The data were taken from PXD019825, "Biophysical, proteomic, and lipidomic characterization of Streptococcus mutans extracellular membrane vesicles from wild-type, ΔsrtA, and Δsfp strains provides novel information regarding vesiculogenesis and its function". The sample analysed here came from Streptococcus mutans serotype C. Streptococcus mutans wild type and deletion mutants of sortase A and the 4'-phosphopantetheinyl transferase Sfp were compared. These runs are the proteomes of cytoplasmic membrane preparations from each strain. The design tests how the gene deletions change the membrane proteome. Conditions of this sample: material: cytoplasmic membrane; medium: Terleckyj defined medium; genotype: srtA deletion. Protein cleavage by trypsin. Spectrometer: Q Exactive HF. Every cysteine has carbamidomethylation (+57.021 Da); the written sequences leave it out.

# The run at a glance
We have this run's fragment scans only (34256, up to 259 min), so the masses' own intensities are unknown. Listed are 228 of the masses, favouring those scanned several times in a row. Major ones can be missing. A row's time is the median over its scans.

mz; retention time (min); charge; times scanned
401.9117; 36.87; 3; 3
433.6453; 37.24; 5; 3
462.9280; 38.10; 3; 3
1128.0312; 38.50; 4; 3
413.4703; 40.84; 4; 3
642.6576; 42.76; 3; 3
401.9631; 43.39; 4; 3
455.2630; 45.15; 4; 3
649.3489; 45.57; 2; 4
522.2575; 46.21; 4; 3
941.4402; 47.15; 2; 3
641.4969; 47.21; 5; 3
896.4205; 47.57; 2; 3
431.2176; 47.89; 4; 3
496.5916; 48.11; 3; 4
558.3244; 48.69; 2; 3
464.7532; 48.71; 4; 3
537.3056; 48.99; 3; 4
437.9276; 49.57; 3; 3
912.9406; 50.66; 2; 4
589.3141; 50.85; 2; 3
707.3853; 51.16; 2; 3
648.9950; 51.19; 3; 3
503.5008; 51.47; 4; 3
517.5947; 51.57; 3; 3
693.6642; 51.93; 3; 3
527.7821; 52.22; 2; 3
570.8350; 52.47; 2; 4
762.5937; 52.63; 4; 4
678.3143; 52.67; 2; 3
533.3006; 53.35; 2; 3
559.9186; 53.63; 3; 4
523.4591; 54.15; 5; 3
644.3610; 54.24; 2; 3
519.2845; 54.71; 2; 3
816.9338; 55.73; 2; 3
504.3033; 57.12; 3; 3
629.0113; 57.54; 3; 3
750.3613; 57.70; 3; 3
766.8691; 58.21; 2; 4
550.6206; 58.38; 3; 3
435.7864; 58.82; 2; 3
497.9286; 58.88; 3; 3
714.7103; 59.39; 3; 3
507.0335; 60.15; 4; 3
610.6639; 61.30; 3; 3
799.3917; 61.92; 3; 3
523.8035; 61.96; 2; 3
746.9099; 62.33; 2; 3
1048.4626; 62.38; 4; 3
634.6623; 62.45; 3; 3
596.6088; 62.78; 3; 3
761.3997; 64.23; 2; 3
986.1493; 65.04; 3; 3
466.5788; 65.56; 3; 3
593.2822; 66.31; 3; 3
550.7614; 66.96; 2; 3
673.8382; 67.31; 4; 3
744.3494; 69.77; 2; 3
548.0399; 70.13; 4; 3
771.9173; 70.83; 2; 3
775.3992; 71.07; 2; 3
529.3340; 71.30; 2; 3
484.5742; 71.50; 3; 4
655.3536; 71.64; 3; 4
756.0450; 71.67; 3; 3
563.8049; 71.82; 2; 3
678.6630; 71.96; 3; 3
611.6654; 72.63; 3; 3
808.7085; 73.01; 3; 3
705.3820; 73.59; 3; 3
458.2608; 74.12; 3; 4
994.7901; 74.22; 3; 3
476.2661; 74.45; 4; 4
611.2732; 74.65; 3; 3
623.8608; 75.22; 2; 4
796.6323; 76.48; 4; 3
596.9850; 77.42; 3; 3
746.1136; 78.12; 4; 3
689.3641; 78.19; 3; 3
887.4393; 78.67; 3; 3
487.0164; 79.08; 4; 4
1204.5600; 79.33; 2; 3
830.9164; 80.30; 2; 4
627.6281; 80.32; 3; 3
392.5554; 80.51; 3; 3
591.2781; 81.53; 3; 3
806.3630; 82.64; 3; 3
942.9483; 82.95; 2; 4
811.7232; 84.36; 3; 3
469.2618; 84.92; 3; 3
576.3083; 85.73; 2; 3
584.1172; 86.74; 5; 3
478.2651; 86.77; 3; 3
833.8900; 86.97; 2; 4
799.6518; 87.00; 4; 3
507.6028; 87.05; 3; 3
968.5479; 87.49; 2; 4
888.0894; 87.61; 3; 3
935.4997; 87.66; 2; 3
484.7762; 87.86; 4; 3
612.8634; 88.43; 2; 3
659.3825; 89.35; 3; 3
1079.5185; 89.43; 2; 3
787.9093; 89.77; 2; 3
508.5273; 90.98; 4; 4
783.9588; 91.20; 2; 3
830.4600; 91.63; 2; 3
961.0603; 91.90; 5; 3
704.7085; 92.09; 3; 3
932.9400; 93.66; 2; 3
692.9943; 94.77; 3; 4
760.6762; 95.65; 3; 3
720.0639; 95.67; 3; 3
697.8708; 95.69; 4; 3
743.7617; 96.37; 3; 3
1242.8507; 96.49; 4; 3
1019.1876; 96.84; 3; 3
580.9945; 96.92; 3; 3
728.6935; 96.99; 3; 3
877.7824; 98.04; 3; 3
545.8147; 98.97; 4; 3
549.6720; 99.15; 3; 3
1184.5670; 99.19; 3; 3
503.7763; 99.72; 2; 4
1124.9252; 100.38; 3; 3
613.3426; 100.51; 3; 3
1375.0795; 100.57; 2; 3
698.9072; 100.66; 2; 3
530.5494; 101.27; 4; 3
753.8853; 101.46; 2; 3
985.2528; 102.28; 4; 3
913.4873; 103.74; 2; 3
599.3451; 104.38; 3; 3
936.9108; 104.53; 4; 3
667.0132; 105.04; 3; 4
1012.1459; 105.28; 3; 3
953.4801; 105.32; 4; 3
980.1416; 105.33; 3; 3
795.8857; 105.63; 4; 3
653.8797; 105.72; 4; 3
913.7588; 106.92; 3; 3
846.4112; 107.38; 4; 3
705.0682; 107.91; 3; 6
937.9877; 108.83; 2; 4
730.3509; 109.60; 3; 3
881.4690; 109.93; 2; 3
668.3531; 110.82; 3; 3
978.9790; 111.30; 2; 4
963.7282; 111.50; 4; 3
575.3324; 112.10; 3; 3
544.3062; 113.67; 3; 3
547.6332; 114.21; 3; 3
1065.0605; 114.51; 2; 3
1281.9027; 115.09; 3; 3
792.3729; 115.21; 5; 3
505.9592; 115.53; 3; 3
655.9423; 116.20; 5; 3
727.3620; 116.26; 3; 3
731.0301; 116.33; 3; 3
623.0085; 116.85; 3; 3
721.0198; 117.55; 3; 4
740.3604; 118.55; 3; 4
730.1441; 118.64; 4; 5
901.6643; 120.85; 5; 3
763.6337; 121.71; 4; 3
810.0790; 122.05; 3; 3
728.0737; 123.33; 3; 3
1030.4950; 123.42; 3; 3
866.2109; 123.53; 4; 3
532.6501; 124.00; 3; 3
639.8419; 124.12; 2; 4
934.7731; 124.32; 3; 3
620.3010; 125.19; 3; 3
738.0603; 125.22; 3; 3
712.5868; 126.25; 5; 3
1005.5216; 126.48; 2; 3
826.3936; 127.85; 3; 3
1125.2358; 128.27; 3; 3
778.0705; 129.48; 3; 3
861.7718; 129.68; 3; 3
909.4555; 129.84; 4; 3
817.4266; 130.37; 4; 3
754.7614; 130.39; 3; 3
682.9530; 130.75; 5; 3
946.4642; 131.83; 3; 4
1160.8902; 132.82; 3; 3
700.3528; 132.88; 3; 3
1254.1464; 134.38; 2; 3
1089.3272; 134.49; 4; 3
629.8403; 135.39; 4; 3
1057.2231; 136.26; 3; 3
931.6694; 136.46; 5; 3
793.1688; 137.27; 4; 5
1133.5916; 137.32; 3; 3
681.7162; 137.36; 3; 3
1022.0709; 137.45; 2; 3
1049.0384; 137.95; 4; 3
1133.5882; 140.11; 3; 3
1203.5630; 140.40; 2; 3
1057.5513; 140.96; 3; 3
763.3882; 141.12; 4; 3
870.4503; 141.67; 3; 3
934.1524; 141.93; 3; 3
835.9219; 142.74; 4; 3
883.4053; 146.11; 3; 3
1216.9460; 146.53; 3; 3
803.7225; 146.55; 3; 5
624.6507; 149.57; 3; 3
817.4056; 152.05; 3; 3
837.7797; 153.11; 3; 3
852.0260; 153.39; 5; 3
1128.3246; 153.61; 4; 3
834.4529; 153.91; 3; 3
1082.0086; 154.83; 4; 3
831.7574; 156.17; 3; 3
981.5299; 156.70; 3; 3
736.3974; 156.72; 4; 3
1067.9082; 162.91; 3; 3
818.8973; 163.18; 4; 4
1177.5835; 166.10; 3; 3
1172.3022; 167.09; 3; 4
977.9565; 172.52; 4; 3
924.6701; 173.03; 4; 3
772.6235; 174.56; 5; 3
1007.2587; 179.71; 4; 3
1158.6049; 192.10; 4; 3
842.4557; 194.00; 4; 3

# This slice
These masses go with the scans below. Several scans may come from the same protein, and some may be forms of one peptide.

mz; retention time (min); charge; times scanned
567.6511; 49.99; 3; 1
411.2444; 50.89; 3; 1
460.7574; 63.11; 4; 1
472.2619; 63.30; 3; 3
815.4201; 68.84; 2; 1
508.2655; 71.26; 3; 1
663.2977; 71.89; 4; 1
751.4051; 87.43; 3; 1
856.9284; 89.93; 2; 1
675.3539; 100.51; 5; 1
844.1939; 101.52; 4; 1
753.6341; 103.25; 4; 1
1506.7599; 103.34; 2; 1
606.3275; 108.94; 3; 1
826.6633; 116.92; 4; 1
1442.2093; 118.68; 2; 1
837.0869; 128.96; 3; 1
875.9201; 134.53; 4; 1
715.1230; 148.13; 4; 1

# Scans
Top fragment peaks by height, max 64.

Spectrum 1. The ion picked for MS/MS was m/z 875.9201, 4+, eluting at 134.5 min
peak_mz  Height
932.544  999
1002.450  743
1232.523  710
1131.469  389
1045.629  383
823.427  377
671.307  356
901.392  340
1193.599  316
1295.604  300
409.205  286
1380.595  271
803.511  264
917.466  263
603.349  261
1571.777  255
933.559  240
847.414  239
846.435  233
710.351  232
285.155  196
Leading candidate: VIGDTDITGTIVHFTPDPEIFTETTEFDFDK
Confidence in the match: 60%
Protein: DNA gyrase subunit B (gyrB, A0AAX1K3A2), if the peptide is right
Fragment ions: 409.205 = y3, 671.307 = y5, 901.392 = y7, 1002.450 = y8, 1131.469 = y9, 1232.523 = y10

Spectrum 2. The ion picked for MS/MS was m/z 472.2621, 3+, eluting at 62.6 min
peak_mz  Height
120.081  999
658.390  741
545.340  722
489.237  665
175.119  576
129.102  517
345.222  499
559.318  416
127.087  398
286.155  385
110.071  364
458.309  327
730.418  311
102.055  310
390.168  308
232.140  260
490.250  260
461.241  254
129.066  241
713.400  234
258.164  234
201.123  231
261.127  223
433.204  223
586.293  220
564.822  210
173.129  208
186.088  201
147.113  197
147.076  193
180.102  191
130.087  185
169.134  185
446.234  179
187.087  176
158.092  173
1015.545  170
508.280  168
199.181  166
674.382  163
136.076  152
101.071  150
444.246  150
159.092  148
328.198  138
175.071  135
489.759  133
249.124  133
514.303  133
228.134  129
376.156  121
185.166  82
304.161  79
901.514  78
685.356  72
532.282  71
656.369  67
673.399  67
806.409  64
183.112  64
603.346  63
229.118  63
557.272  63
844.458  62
Leading candidate: IM[Oxidation]EVPVGQSLIGR
Confidence in the match: 99%
Protein: ATP synthase subunit alpha (atpA, P95787)
Fragment ions: 101.071 = immonium Q, 102.055 = immonium E, 158.092 = y1-NH3, 175.119 = y1, 232.140 = y2, 261.127 = b2, 328.198 = y3-NH3, 345.222 = y3, 376.156 = internal M[Oxidation]EV, 390.168 = b3, 458.309 = y4, 461.241 = a4, 489.237 = b4, 545.340 = y5, 586.293 = b5, 656.369 = y6-NH3, 673.399 = y6, 685.356 = b6, 713.400 = y7-NH3, 730.418 = y7

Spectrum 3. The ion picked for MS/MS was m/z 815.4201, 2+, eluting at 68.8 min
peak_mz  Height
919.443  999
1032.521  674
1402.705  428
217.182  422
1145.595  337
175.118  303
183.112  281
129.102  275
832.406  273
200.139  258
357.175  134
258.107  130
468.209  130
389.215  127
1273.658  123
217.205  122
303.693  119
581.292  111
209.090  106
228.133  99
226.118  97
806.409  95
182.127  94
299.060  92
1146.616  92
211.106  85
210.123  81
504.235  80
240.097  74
Leading candidate: QVEQLISSQIDVDR
Confidence in the match: 90%
Protein: HD domain-containing protein (IGS65_004430, A0AAX1K4K8)
Fragment ions: 175.118 = y1, 200.139 = a2, 210.123 = b2-H2O, 211.106 = b2-NH3, 228.133 = b2, 240.097 = internal EQ-H2O, 258.107 = internal EQ, 357.175 = b3, 389.215 = y3, 468.209 = b4-NH3, 504.235 = y4, 581.292 = b5-NH3, 806.409 = prec-H2O^2+, 832.406 = y7, 919.443 = y8, 1032.521 = y9, 1145.595 = y10, 1273.658 = y11, 1402.705 = y12

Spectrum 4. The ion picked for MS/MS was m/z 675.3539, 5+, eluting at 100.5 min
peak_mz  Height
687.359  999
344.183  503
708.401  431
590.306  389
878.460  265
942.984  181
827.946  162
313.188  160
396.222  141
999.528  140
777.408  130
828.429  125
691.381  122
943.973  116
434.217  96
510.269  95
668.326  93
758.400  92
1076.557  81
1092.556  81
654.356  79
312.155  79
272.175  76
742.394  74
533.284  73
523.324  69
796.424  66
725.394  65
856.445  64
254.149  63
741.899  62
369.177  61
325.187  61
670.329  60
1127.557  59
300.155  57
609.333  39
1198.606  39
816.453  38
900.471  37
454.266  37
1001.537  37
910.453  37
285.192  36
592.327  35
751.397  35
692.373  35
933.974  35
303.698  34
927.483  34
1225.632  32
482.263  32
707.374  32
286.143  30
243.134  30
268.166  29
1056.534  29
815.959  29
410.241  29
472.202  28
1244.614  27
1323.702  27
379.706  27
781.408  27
Leading candidate: VVNPLGQPVDGLGEIETTATRPVEAAAPGVMQR
Confidence in the match: 90%
Protein: ATP synthase subunit alpha (atpA, P95787)
Fragment ions: 243.134 = internal EI, 254.149 = internal PGV, 268.166 = internal PLG, 285.192 = a3, 300.155 = internal LGE, 312.155 = internal PVD, 313.188 = b3, 325.187 = internal NPL, 344.183 = y6^2+, 369.177 = internal PVDG, 379.706 = y7^2+, 396.222 = internal PLGQ, 410.241 = b4, 434.217 = y3, 482.263 = internal PVDGL, 523.324 = b5, 533.284 = y4, 590.306 = y5, 670.329 = y6-NH3, 687.359 = y6, 691.381 = y13^2+, 708.401 = b7, 741.899 = y14^2+, 742.394 = y14^2+ 13C, 758.400 = y7, 777.408 = y15^2+, 827.946 = y16^2+, 878.460 = y17^2+, 900.471 = y9, 933.974 = y18-H2O^2+, 942.984 = y18^2+, 999.528 = y19^2+, 1001.537 = b10-H2O, 1076.557 = b11, 1092.556 = y21^2+, 1225.632 = y12

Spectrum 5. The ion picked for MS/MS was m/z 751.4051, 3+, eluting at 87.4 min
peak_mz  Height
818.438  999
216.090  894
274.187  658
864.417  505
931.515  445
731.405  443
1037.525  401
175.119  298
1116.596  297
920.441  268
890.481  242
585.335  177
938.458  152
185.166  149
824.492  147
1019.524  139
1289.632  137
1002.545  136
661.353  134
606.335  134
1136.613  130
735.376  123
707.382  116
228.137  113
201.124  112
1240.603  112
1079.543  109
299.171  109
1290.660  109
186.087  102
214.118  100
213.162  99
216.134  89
Leading candidate: VSGGLHGVGSSVVNALSTQLDVR
Confidence in the match: 90%
Protein: DNA gyrase subunit B (gyrB, A0AAX1K3A2)
Fragment ions: 175.119 = y1, 186.087 = internal NA, 201.124 = internal LS, 214.118 = internal VN, 216.134 = a3, 274.187 = y2, 299.171 = internal NAL, 661.353 = b15^2+, 707.382 = b8, 731.405 = y6, 818.438 = y7, 920.441 = b11-H2O, 931.515 = y8, 938.458 = b11, 1002.545 = y9, 1019.524 = b12-H2O, 1037.525 = b12, 1116.596 = y10, 1136.613 = b13

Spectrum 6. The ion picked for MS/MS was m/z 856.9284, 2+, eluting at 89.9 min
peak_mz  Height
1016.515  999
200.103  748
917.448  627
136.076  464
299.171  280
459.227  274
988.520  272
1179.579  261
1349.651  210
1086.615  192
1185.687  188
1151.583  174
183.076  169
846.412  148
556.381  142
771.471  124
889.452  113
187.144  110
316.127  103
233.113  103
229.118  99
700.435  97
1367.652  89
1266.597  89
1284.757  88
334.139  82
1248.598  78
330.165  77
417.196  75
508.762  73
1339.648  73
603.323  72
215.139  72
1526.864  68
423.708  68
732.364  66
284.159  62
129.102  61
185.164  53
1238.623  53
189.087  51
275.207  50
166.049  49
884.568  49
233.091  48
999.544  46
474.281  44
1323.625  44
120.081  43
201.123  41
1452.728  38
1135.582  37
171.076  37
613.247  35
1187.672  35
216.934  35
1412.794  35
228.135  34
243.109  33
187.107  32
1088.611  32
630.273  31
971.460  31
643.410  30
Leading candidate: RGFIEENAVYSTLDV
Confidence in the match: 99%
Protein: DNA gyrase subunit B (gyrB, A0AAX1K3A2)
Fragment ions: 120.081 = immonium F, 136.076 = immonium Y, 171.076 = internal ST-H2O, 187.144 = internal TL-CO, 189.087 = internal ST, 201.123 = internal LD-CO, 215.139 = internal TL, 229.118 = internal LD, 233.113 = y2, 330.165 = internal TLD, 417.196 = internal STLD, 423.708 = b7^2+, 459.227 = b8^2+, 474.281 = b4, 508.762 = b9^2+, 603.323 = b5, 732.364 = b6, 846.412 = b7, 889.452 = a8, 917.448 = b8, 988.520 = a9, 1016.515 = b9, 1151.583 = a10, 1179.579 = b10, 1248.598 = b11-H2O, 1349.651 = b12-H2O, 1367.652 = b12
Likely also present: AQVIGETDNLNQVVSDIAGSPAIKK, 3+, precursor 856.46. Ions: 200.103 = b2, 275.207 = y2, 299.171 = b3, 556.381 = y5, 643.410 = y6, 700.435 = y7, 771.471 = y8, 1086.615 = y11, 1185.687 = y12, 1284.757 = y13

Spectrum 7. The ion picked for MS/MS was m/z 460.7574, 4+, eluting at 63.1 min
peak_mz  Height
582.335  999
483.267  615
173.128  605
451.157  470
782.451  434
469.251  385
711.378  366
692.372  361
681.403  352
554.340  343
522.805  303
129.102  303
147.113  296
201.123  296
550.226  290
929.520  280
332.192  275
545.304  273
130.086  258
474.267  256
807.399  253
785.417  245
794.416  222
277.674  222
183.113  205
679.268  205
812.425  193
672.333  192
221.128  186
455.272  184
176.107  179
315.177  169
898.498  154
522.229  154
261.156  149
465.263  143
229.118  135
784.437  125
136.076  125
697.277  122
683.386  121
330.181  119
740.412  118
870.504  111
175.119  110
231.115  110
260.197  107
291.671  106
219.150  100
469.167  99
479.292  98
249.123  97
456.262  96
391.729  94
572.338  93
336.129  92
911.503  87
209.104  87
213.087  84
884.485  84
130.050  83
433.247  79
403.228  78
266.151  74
Leading candidate: TGRPAVETVFTVLHAGGK
Confidence in the match: 99%
Protein: DNA gyrase subunit B (gyrB, A0AAX1K3A2)
Fragment ions: 129.102 = y1-H2O, 130.086 = y1-NH3, 147.113 = y1, 173.128 = internal TV-CO, 183.113 = internal TV-H2O, 201.123 = internal TV, 209.104 = internal HA, 221.128 = internal FT-CO, 229.118 = internal VE, 231.115 = internal FT-H2O, 249.123 = internal FT, 261.156 = y3, 291.671 = b6^2+, 315.177 = b3, 332.192 = y4, 391.729 = y8^2+, 455.272 = a5, 465.263 = y9^2+, 469.251 = y5, 483.267 = b5, 554.340 = a6, 582.335 = b6, 681.403 = y7, 683.386 = a7, 711.378 = b7, 782.451 = y8, 794.416 = b8-H2O, 812.425 = b8, 929.520 = y9

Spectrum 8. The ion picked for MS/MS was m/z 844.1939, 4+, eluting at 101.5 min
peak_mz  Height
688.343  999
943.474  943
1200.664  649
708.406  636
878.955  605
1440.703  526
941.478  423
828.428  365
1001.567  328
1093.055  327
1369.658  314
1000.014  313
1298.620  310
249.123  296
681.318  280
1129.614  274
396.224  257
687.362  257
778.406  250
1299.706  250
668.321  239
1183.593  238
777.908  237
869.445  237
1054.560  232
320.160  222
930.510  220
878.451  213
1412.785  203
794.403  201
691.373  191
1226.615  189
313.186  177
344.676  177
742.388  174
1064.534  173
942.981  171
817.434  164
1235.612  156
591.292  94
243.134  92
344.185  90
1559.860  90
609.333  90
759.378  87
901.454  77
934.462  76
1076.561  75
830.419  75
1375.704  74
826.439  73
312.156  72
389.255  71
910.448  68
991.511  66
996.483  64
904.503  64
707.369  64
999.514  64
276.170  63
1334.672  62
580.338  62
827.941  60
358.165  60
Compared with scan 4, the neutral mass is about 1.01 Da heavier. Recurring here: that scan's b3, b7 and b11. Moved by the same mass, divided by the ion's charge: that scan's y14^2+ to 742.388, y15^2+ to 777.908, y17^2+ to 878.955, y18^2+ to 943.474, y19^2+ to 1000.014.
Leading candidate: VVNPLGQPVDGLGEIETTATRPVEAAAPGVMQ[Deamidated]R
Confidence in the match: 90%
Protein: ATP synthase subunit alpha (atpA, P95787)
Fragment ions: 243.134 = internal EI, 312.156 = internal PVD, 313.186 = b3, 344.676 = y6^2+, 396.224 = internal PLGQ, 580.338 = b6, 591.292 = y5, 688.343 = y6, 691.373 = b7-NH3, 708.406 = b7, 742.388 = y14^2+, 759.378 = y7, 777.908 = y15^2+, 778.406 = y15^2+ 13C, 828.428 = y16^2+, 830.419 = y8, 878.955 = y17^2+, 901.454 = y9, 934.462 = y18-H2O^2+, 943.474 = y18^2+, 991.511 = y19-NH3^2+, 1000.014 = y19^2+, 1064.534 = y20^2+, 1076.561 = b11, 1093.055 = y21^2+, 1226.615 = y12, 1235.612 = y24^2+, 1375.704 = b14

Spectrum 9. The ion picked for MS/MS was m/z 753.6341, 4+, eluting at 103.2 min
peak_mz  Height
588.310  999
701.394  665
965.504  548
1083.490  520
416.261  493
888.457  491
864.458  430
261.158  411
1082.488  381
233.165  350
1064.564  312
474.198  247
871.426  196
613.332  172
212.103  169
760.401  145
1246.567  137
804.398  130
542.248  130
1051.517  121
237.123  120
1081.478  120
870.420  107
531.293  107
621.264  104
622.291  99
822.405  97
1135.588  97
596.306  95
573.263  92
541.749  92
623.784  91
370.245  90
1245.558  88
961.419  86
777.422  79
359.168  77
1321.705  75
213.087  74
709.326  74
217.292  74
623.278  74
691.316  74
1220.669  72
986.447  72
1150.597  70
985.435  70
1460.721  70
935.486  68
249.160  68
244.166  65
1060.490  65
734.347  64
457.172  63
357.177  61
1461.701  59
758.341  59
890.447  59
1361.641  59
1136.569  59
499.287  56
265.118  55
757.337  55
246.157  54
Leading candidate: KQIENFQPNFDVTETGVVTYIGDGIAR
Confidence in the match: 99%
Protein: ATP synthase subunit alpha (atpA, P95787)
Fragment ions: 212.103 = internal PN, 237.123 = internal TY-CO, 246.157 = y2, 265.118 = internal TY, 357.177 = internal IEN, 370.245 = b3, 416.261 = y4, 474.198 = internal PNFD, 499.287 = b4, 531.293 = y5, 573.263 = internal PNFDV, 588.310 = y6, 596.306 = b5-NH3, 613.332 = b5, 701.394 = y7, 760.401 = b6, 864.458 = y8, 871.426 = b7-NH3, 888.457 = b7, 965.504 = y9, 1064.564 = y10, 1220.669 = y12, 1321.705 = y13, 1361.641 = b11, 1460.721 = b12

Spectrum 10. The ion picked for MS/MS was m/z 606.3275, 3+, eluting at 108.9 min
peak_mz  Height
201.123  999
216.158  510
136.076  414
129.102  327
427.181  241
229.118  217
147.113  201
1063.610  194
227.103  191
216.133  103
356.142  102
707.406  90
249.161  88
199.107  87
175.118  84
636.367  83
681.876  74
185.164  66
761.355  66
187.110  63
Leading candidate: DLPEEAVLDKAIQTFK
Confidence in the match: 90%
Protein: ATP synthase subunit alpha (atpA, P95787)
Fragment ions: 129.102 = y1-H2O, 147.113 = y1, 199.107 = internal PE-CO, 201.123 = a2, 227.103 = internal PE, 229.118 = b2, 356.142 = internal PEE, 427.181 = internal PEEA, 636.367 = y5, 681.876 = y12^2+, 707.406 = y6, 1063.610 = y9

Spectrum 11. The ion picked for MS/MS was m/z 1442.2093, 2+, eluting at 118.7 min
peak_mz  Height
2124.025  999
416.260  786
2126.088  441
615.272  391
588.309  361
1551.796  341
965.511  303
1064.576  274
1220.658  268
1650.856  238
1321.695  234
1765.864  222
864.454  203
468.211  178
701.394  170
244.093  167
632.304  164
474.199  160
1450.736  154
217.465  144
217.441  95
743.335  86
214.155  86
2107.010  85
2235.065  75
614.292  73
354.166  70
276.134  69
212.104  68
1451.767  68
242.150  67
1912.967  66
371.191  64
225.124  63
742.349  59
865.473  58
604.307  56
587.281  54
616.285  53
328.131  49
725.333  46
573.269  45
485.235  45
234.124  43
Relative to scan 9, the neutral mass is about 128.10 Da lighter. Recurring here: scan 9's y4, y6, y7, y8, y9, y10, y12 and y13. Shifted by that mass: scan 9's b3 to 242.150 (b2 here), b4 to 371.191 (b3 here), b5 to 485.235 (b4 here), b6 to 632.304 (b5 here).
Leading candidate: QIENFQPNFDVTETGVVTYIGDGIAR
Confidence in the match: 99%
Protein: ATP synthase subunit alpha (atpA, P95787)
Fragment ions: 212.104 = internal PN, 214.155 = a2, 225.124 = b2-NH3, 242.150 = b2, 244.093 = internal EN, 276.134 = internal FQ, 354.166 = b3-NH3, 371.191 = b3, 416.260 = y4, 468.211 = b4-NH3, 474.199 = internal PNFD, 485.235 = b4, 588.309 = y6, 604.307 = a5, 614.292 = b5-H2O, 615.272 = b5-NH3, 632.304 = b5, 701.394 = y7, 742.349 = b6-H2O, 743.335 = b6-NH3, 864.454 = y8, 965.511 = y9, 1064.576 = y10, 1220.658 = y12, 1321.695 = y13, 1450.736 = y14, 1551.796 = y15, 1650.856 = y16, 1765.864 = y17, 1912.967 = y18, 2107.010 = y20-NH3, 2124.025 = y20, 2235.065 = y21-NH3

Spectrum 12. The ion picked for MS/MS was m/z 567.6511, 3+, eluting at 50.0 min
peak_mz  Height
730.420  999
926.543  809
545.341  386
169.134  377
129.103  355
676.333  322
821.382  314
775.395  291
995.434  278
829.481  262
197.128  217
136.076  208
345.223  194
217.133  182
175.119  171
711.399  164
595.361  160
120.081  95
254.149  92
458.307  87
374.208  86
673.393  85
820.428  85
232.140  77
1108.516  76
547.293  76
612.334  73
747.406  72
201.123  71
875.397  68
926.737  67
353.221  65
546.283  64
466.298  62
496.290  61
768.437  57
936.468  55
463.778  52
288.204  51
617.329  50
Compared with scan 2, this peptide measures about 286.17 Da heavier. Shared peaks include scan 2's y1, y2, y3, y4, y5, y6 and y7. Moved by the same mass: scan 2's b2 to 547.293 (b5 here), b3 to 676.333 (b6 here), b4 to 775.395 (b7 here).
Leading candidate: TGKIM[Oxidation]EVPVGQSLIGR
Confidence in the match: 99%
Protein: ATP synthase subunit alpha (atpA, P95787)
Fragment ions: 169.134 = internal VP-CO, 175.119 = y1, 197.128 = internal VP, 201.123 = internal SL, 232.140 = y2, 254.149 = internal PVG, 345.223 = y3, 353.221 = internal VPVG, 458.307 = y4, 463.778 = y9^2+, 545.341 = y5, 547.293 = b5, 612.334 = b6-CH4SO, 673.393 = y6, 676.333 = b6, 711.399 = b7-CH4SO, 730.420 = y7, 747.406 = a7, 775.395 = b7, 829.481 = y8, 926.543 = y9

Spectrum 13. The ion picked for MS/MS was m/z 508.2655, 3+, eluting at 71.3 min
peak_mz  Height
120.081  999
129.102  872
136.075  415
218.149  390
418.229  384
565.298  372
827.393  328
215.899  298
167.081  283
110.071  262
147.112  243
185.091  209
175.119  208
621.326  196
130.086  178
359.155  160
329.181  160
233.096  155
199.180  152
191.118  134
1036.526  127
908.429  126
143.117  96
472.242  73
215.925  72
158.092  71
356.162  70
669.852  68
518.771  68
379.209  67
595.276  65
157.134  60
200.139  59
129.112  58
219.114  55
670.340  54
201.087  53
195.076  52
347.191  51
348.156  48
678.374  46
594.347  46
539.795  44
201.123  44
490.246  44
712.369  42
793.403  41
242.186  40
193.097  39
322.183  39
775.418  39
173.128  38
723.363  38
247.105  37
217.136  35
Leading candidate: EMLIKDDLFAEAK
Confidence in the match: 99%
Protein: HD domain-containing protein (IGS65_004430, A0AAX1K4K8)
Fragment ions: 120.081 = immonium F, 129.102 = y1-H2O, 130.086 = y1-NH3, 147.112 = y1, 191.118 = internal FA-CO, 200.139 = y2-H2O, 201.087 = internal AE, 201.123 = y2-NH3, 218.149 = y2, 219.114 = internal FA, 233.096 = a2, 242.186 = internal IK, 329.181 = y3-H2O, 347.191 = y3, 348.156 = internal FAE, 356.162 = b3-H2O, 359.155 = internal KDD, 418.229 = y4, 472.242 = internal IKDD, 518.771 = y9^2+, 565.298 = y5, 678.374 = y6, 712.369 = b6-H2O, 793.403 = y7, 827.393 = b7-H2O, 908.429 = y8, 1036.526 = y9

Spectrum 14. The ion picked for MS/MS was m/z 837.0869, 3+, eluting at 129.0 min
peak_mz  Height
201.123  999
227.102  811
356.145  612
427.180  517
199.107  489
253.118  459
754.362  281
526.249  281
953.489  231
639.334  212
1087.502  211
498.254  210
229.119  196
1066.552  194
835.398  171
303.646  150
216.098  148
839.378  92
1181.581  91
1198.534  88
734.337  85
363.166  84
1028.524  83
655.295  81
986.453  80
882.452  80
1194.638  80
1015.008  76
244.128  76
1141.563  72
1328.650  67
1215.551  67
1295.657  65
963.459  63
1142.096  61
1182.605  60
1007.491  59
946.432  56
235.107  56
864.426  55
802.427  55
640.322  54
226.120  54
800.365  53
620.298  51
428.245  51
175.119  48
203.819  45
Relative to scan 10, the neutral mass is about 692.28 Da heavier. Recurring here: that scan's b2. Moved by the same mass: scan 10's y1 to 839.378 (y7 here), y5 to 1328.650 (y11 here).
Leading candidate: DLPEEAVLDKAIQTFKDQSQFS
Confidence in the match: 90%
Protein: ATP synthase subunit alpha (atpA, P95787)
Fragment ions: 201.123 = a2, 229.119 = b2, 235.107 = y2-H2O, 253.118 = y2, 356.145 = internal PEE, 363.166 = y3-H2O, 427.180 = internal PEEA, 526.249 = internal PEEAV, 639.334 = b12-NH3^2+, 655.295 = b6, 754.362 = b7, 839.378 = y7, 986.453 = y8, 1087.502 = y9, 1198.534 = y10-NH3, 1215.551 = y10, 1328.650 = y11

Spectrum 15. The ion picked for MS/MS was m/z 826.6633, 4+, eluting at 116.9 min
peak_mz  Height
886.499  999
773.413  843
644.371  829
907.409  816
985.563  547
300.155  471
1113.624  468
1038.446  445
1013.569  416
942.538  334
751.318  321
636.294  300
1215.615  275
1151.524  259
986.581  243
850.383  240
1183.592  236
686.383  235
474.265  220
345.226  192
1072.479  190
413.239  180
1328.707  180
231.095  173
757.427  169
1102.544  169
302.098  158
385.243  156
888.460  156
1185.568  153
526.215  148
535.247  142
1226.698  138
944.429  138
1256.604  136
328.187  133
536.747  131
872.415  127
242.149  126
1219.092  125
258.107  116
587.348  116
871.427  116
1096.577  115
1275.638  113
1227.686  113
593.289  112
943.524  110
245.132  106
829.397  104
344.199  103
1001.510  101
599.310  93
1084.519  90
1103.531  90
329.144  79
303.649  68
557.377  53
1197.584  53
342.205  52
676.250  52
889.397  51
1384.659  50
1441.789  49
Leading candidate: TEENKNLDQLAQEYDASQIQVLEGLEAVR
Confidence in the match: 99%
Protein: DNA gyrase subunit B (gyrB, A0AAX1K3A2)
Fragment ions: 231.095 = b2, 242.149 = internal QL, 258.107 = internal QE, 300.155 = internal LEG, 329.144 = internal AQE, 345.226 = y3, 413.239 = internal LEGL, 474.265 = y4, 536.747 = b9^2+, 587.348 = y5, 593.289 = b10^2+, 644.371 = y6, 773.413 = y7, 829.397 = b7, 886.499 = y8, 944.429 = b8, 985.563 = y9, 1072.479 = b9, 1096.577 = y10-NH3, 1113.624 = y10, 1151.524 = b20-NH3^2+, 1185.568 = b10, 1226.698 = y11, 1256.604 = b11, 1384.659 = b12, 1441.789 = y13
Likely also present: DVIADEKPFSILLMGVDTGSSER, 3+, precursor 827.08. Ions: 328.187 = b3, 535.247 = y5, 636.294 = y6, 751.318 = y7, 850.383 = y8, 907.409 = y9, 1038.446 = y10, 1215.615 = b11, 1328.707 = b12

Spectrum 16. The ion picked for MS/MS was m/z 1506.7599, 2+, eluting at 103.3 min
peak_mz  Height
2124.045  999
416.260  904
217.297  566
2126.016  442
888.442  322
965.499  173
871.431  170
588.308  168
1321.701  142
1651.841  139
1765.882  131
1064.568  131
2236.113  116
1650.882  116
Leading candidate: KQIENFQPNFDVTETGVVTYIGDGIAR picked at isotope +1
Confidence in the match: 90%
Protein: ATP synthase subunit alpha (atpA, P95787)
Fragment ions: 416.260 = y4, 588.308 = y6, 871.431 = b7-NH3, 888.442 = b7, 965.499 = y9, 1064.568 = y10, 1321.701 = y13, 1765.882 = y17, 2124.045 = y20

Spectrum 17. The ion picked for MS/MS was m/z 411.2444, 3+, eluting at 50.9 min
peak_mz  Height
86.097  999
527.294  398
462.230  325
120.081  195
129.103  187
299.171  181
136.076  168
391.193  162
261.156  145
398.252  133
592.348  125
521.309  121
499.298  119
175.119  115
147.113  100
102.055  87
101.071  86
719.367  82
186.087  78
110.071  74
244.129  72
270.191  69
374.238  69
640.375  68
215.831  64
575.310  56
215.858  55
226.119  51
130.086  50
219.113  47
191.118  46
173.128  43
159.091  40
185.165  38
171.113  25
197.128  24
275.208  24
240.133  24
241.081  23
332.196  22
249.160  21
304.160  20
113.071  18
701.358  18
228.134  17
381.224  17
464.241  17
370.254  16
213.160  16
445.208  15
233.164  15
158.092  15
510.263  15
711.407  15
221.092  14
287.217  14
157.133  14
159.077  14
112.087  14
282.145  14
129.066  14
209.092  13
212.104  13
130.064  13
Leading candidate: RIQELAFLNK
Confidence in the match: 99%
Protein: DNA gyrase subunit B (gyrB, A0AAX1K3A2)
Fragment ions: 86.097 = immonium L/I, 101.071 = immonium Q, 102.055 = immonium E, 112.087 = immonium R-NH3, 120.081 = immonium F, 129.103 = y1-H2O, 130.086 = y1-NH3, 147.113 = y1, 191.118 = b3-NH3^2+, 219.113 = internal AF, 228.134 = internal LN, 244.129 = y2-NH3, 261.156 = y2, 270.191 = b2, 332.196 = internal LAF, 370.254 = a3, 374.238 = y3, 381.224 = b3-NH3, 398.252 = b3, 499.298 = a4, 510.263 = b4-NH3, 521.309 = y4, 527.294 = b4, 575.310 = y5-NH3, 592.348 = y5, 640.375 = b5, 711.407 = b6
Likely also present: IGQLVGSLASER, 3+, precursor 410.57. Ions: 171.113 = b2, 175.119 = y1, 299.171 = b3, 304.160 = y2, 391.193 = y3, 462.230 = y4, 719.367 = y7

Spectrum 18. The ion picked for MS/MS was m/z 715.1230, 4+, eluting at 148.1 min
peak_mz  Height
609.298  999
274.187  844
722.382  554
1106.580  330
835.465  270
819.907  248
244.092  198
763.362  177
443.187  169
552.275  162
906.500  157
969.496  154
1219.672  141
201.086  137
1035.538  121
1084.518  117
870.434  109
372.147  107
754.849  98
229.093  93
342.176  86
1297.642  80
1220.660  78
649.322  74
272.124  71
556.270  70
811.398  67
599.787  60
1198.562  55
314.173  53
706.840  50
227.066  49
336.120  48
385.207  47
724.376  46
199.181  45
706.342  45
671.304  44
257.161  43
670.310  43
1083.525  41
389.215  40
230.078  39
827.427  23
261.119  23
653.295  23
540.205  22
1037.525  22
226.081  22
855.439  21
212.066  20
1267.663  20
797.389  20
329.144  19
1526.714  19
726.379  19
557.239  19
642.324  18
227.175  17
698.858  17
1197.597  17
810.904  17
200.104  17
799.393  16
Leading candidate: TITNGTYELIIDKVVAFNSPAYWNK
Confidence in the match: 45%
Protein: Uncharacterized protein (SMU_1209c, Q8DTW1), if the peptide is right
Fragment ions: 810.904 = y14-H2O^2+, 811.398 = y14-NH3^2+, 819.907 = y14^2+, 1106.580 = b10, 1197.597 = b22-NH3^2+, 1219.672 = b11

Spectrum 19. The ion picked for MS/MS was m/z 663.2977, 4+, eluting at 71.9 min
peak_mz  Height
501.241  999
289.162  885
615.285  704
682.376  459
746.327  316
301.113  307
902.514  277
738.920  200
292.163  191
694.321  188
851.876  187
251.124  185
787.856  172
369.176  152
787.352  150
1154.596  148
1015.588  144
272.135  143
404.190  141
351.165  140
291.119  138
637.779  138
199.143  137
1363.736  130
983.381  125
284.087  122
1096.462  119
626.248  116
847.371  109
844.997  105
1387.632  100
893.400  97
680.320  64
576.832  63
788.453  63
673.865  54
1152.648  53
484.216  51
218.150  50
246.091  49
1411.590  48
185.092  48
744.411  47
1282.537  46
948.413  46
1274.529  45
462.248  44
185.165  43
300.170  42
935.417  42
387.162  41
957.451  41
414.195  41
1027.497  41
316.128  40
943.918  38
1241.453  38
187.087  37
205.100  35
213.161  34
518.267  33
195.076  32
Leading candidate: YKGLGEMDDHQLWETTMNPDNR
Confidence in the match: 99%
Protein: DNA gyrase subunit B (gyrB, A0AAX1K3A2)
Fragment ions: 246.091 = internal MN, 251.124 = y4^2+, 272.135 = y2-NH3, 289.162 = y2, 292.163 = b2, 300.170 = internal LW, 316.128 = internal WE, 387.162 = y3-NH3, 404.190 = y3, 484.216 = y4-NH3, 501.241 = y4, 615.285 = y5, 637.779 = b11^2+, 694.321 = b12^2+, 746.327 = y6, 787.352 = b13^2+, 787.856 = b13^2+ 13C, 847.371 = y7, 851.876 = b14^2+, 893.400 = b15-H2O^2+, 943.918 = b16-H2O^2+, 948.413 = y8, 1274.529 = b11, 1387.632 = b12
Likely also present: GNEIVLPNHLGTLLYHAK, 3+, precursor 663.70. Ions: 218.150 = y2, 301.113 = b3, 414.195 = b4, 902.514 = y8, 1015.588 = y9, 1152.648 = y10

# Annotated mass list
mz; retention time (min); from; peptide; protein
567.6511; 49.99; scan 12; TGKIM[Oxidation]EVPVGQSLIGR; atpA
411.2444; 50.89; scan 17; RIQELAFLNK; gyrB
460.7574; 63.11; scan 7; TGRPAVETVFTVLHAGGK; gyrB
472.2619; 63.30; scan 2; IM[Oxidation]EVPVGQSLIGR; atpA
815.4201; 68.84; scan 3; QVEQLISSQIDVDR; HD domain-containing protein (A0AAX1K4K8)
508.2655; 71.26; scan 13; EMLIKDDLFAEAK; HD domain-containing protein (A0AAX1K4K8)
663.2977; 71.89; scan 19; YKGLGEMDDHQLWETTMNPDNR; gyrB
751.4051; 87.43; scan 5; VSGGLHGVGSSVVNALSTQLDVR; gyrB
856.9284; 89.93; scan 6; RGFIEENAVYSTLDV; gyrB
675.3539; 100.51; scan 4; VVNPLGQPVDGLGEIETTATRPVEAAAPGVMQR; atpA
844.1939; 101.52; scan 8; VVNPLGQPVDGLGEIETTATRPVEAAAPGVMQ[Deamidated]R; atpA
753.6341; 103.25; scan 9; KQIENFQPNFDVTETGVVTYIGDGIAR; atpA
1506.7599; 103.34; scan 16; KQIENFQPNFDVTETGVVTYIGDGIAR picked at isotope +1; atpA
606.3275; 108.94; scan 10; DLPEEAVLDKAIQTFK; atpA
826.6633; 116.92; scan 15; TEENKNLDQLAQEYDASQIQVLEGLEAVR; gyrB
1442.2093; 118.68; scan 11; QIENFQPNFDVTETGVVTYIGDGIAR; atpA
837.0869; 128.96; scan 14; DLPEEAVLDKAIQTFKDQSQFS; atpA
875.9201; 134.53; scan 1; VIGDTDITGTIVHFTPDPEIFTETTEFDFDK (uncertain); gyrB, if the peptide is right
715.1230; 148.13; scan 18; TITNGTYELIIDKVVAFNSPAYWNK (only a guess); Uncharacterized protein (Q8DTW1), if the peptide is right

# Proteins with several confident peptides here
- Scans 2, 4, 8, 9, 10, 11, 12, 14 and 16: 7 peptides of ATP synthase subunit alpha (atpA, P95787). These scans cover residues 14-40, 91-139 and 480-501 of its 501 residues.
- Scans 3 and 13: 2 peptides of HD domain-containing protein (IGS65_004430, A0AAX1K4K8). These scans cover residues 155-168 and 405-417 of its 434 residues.
- Scans 5, 6, 7, 15, 17 and 19: 6 peptides of DNA gyrase subunit B (gyrB, A0AAX1K3A2). These scans cover residues 2-30, 95-112, 120-142, 199-208, 586-607 and 636-650 of its 650 residues. Scan 1 may belong here too.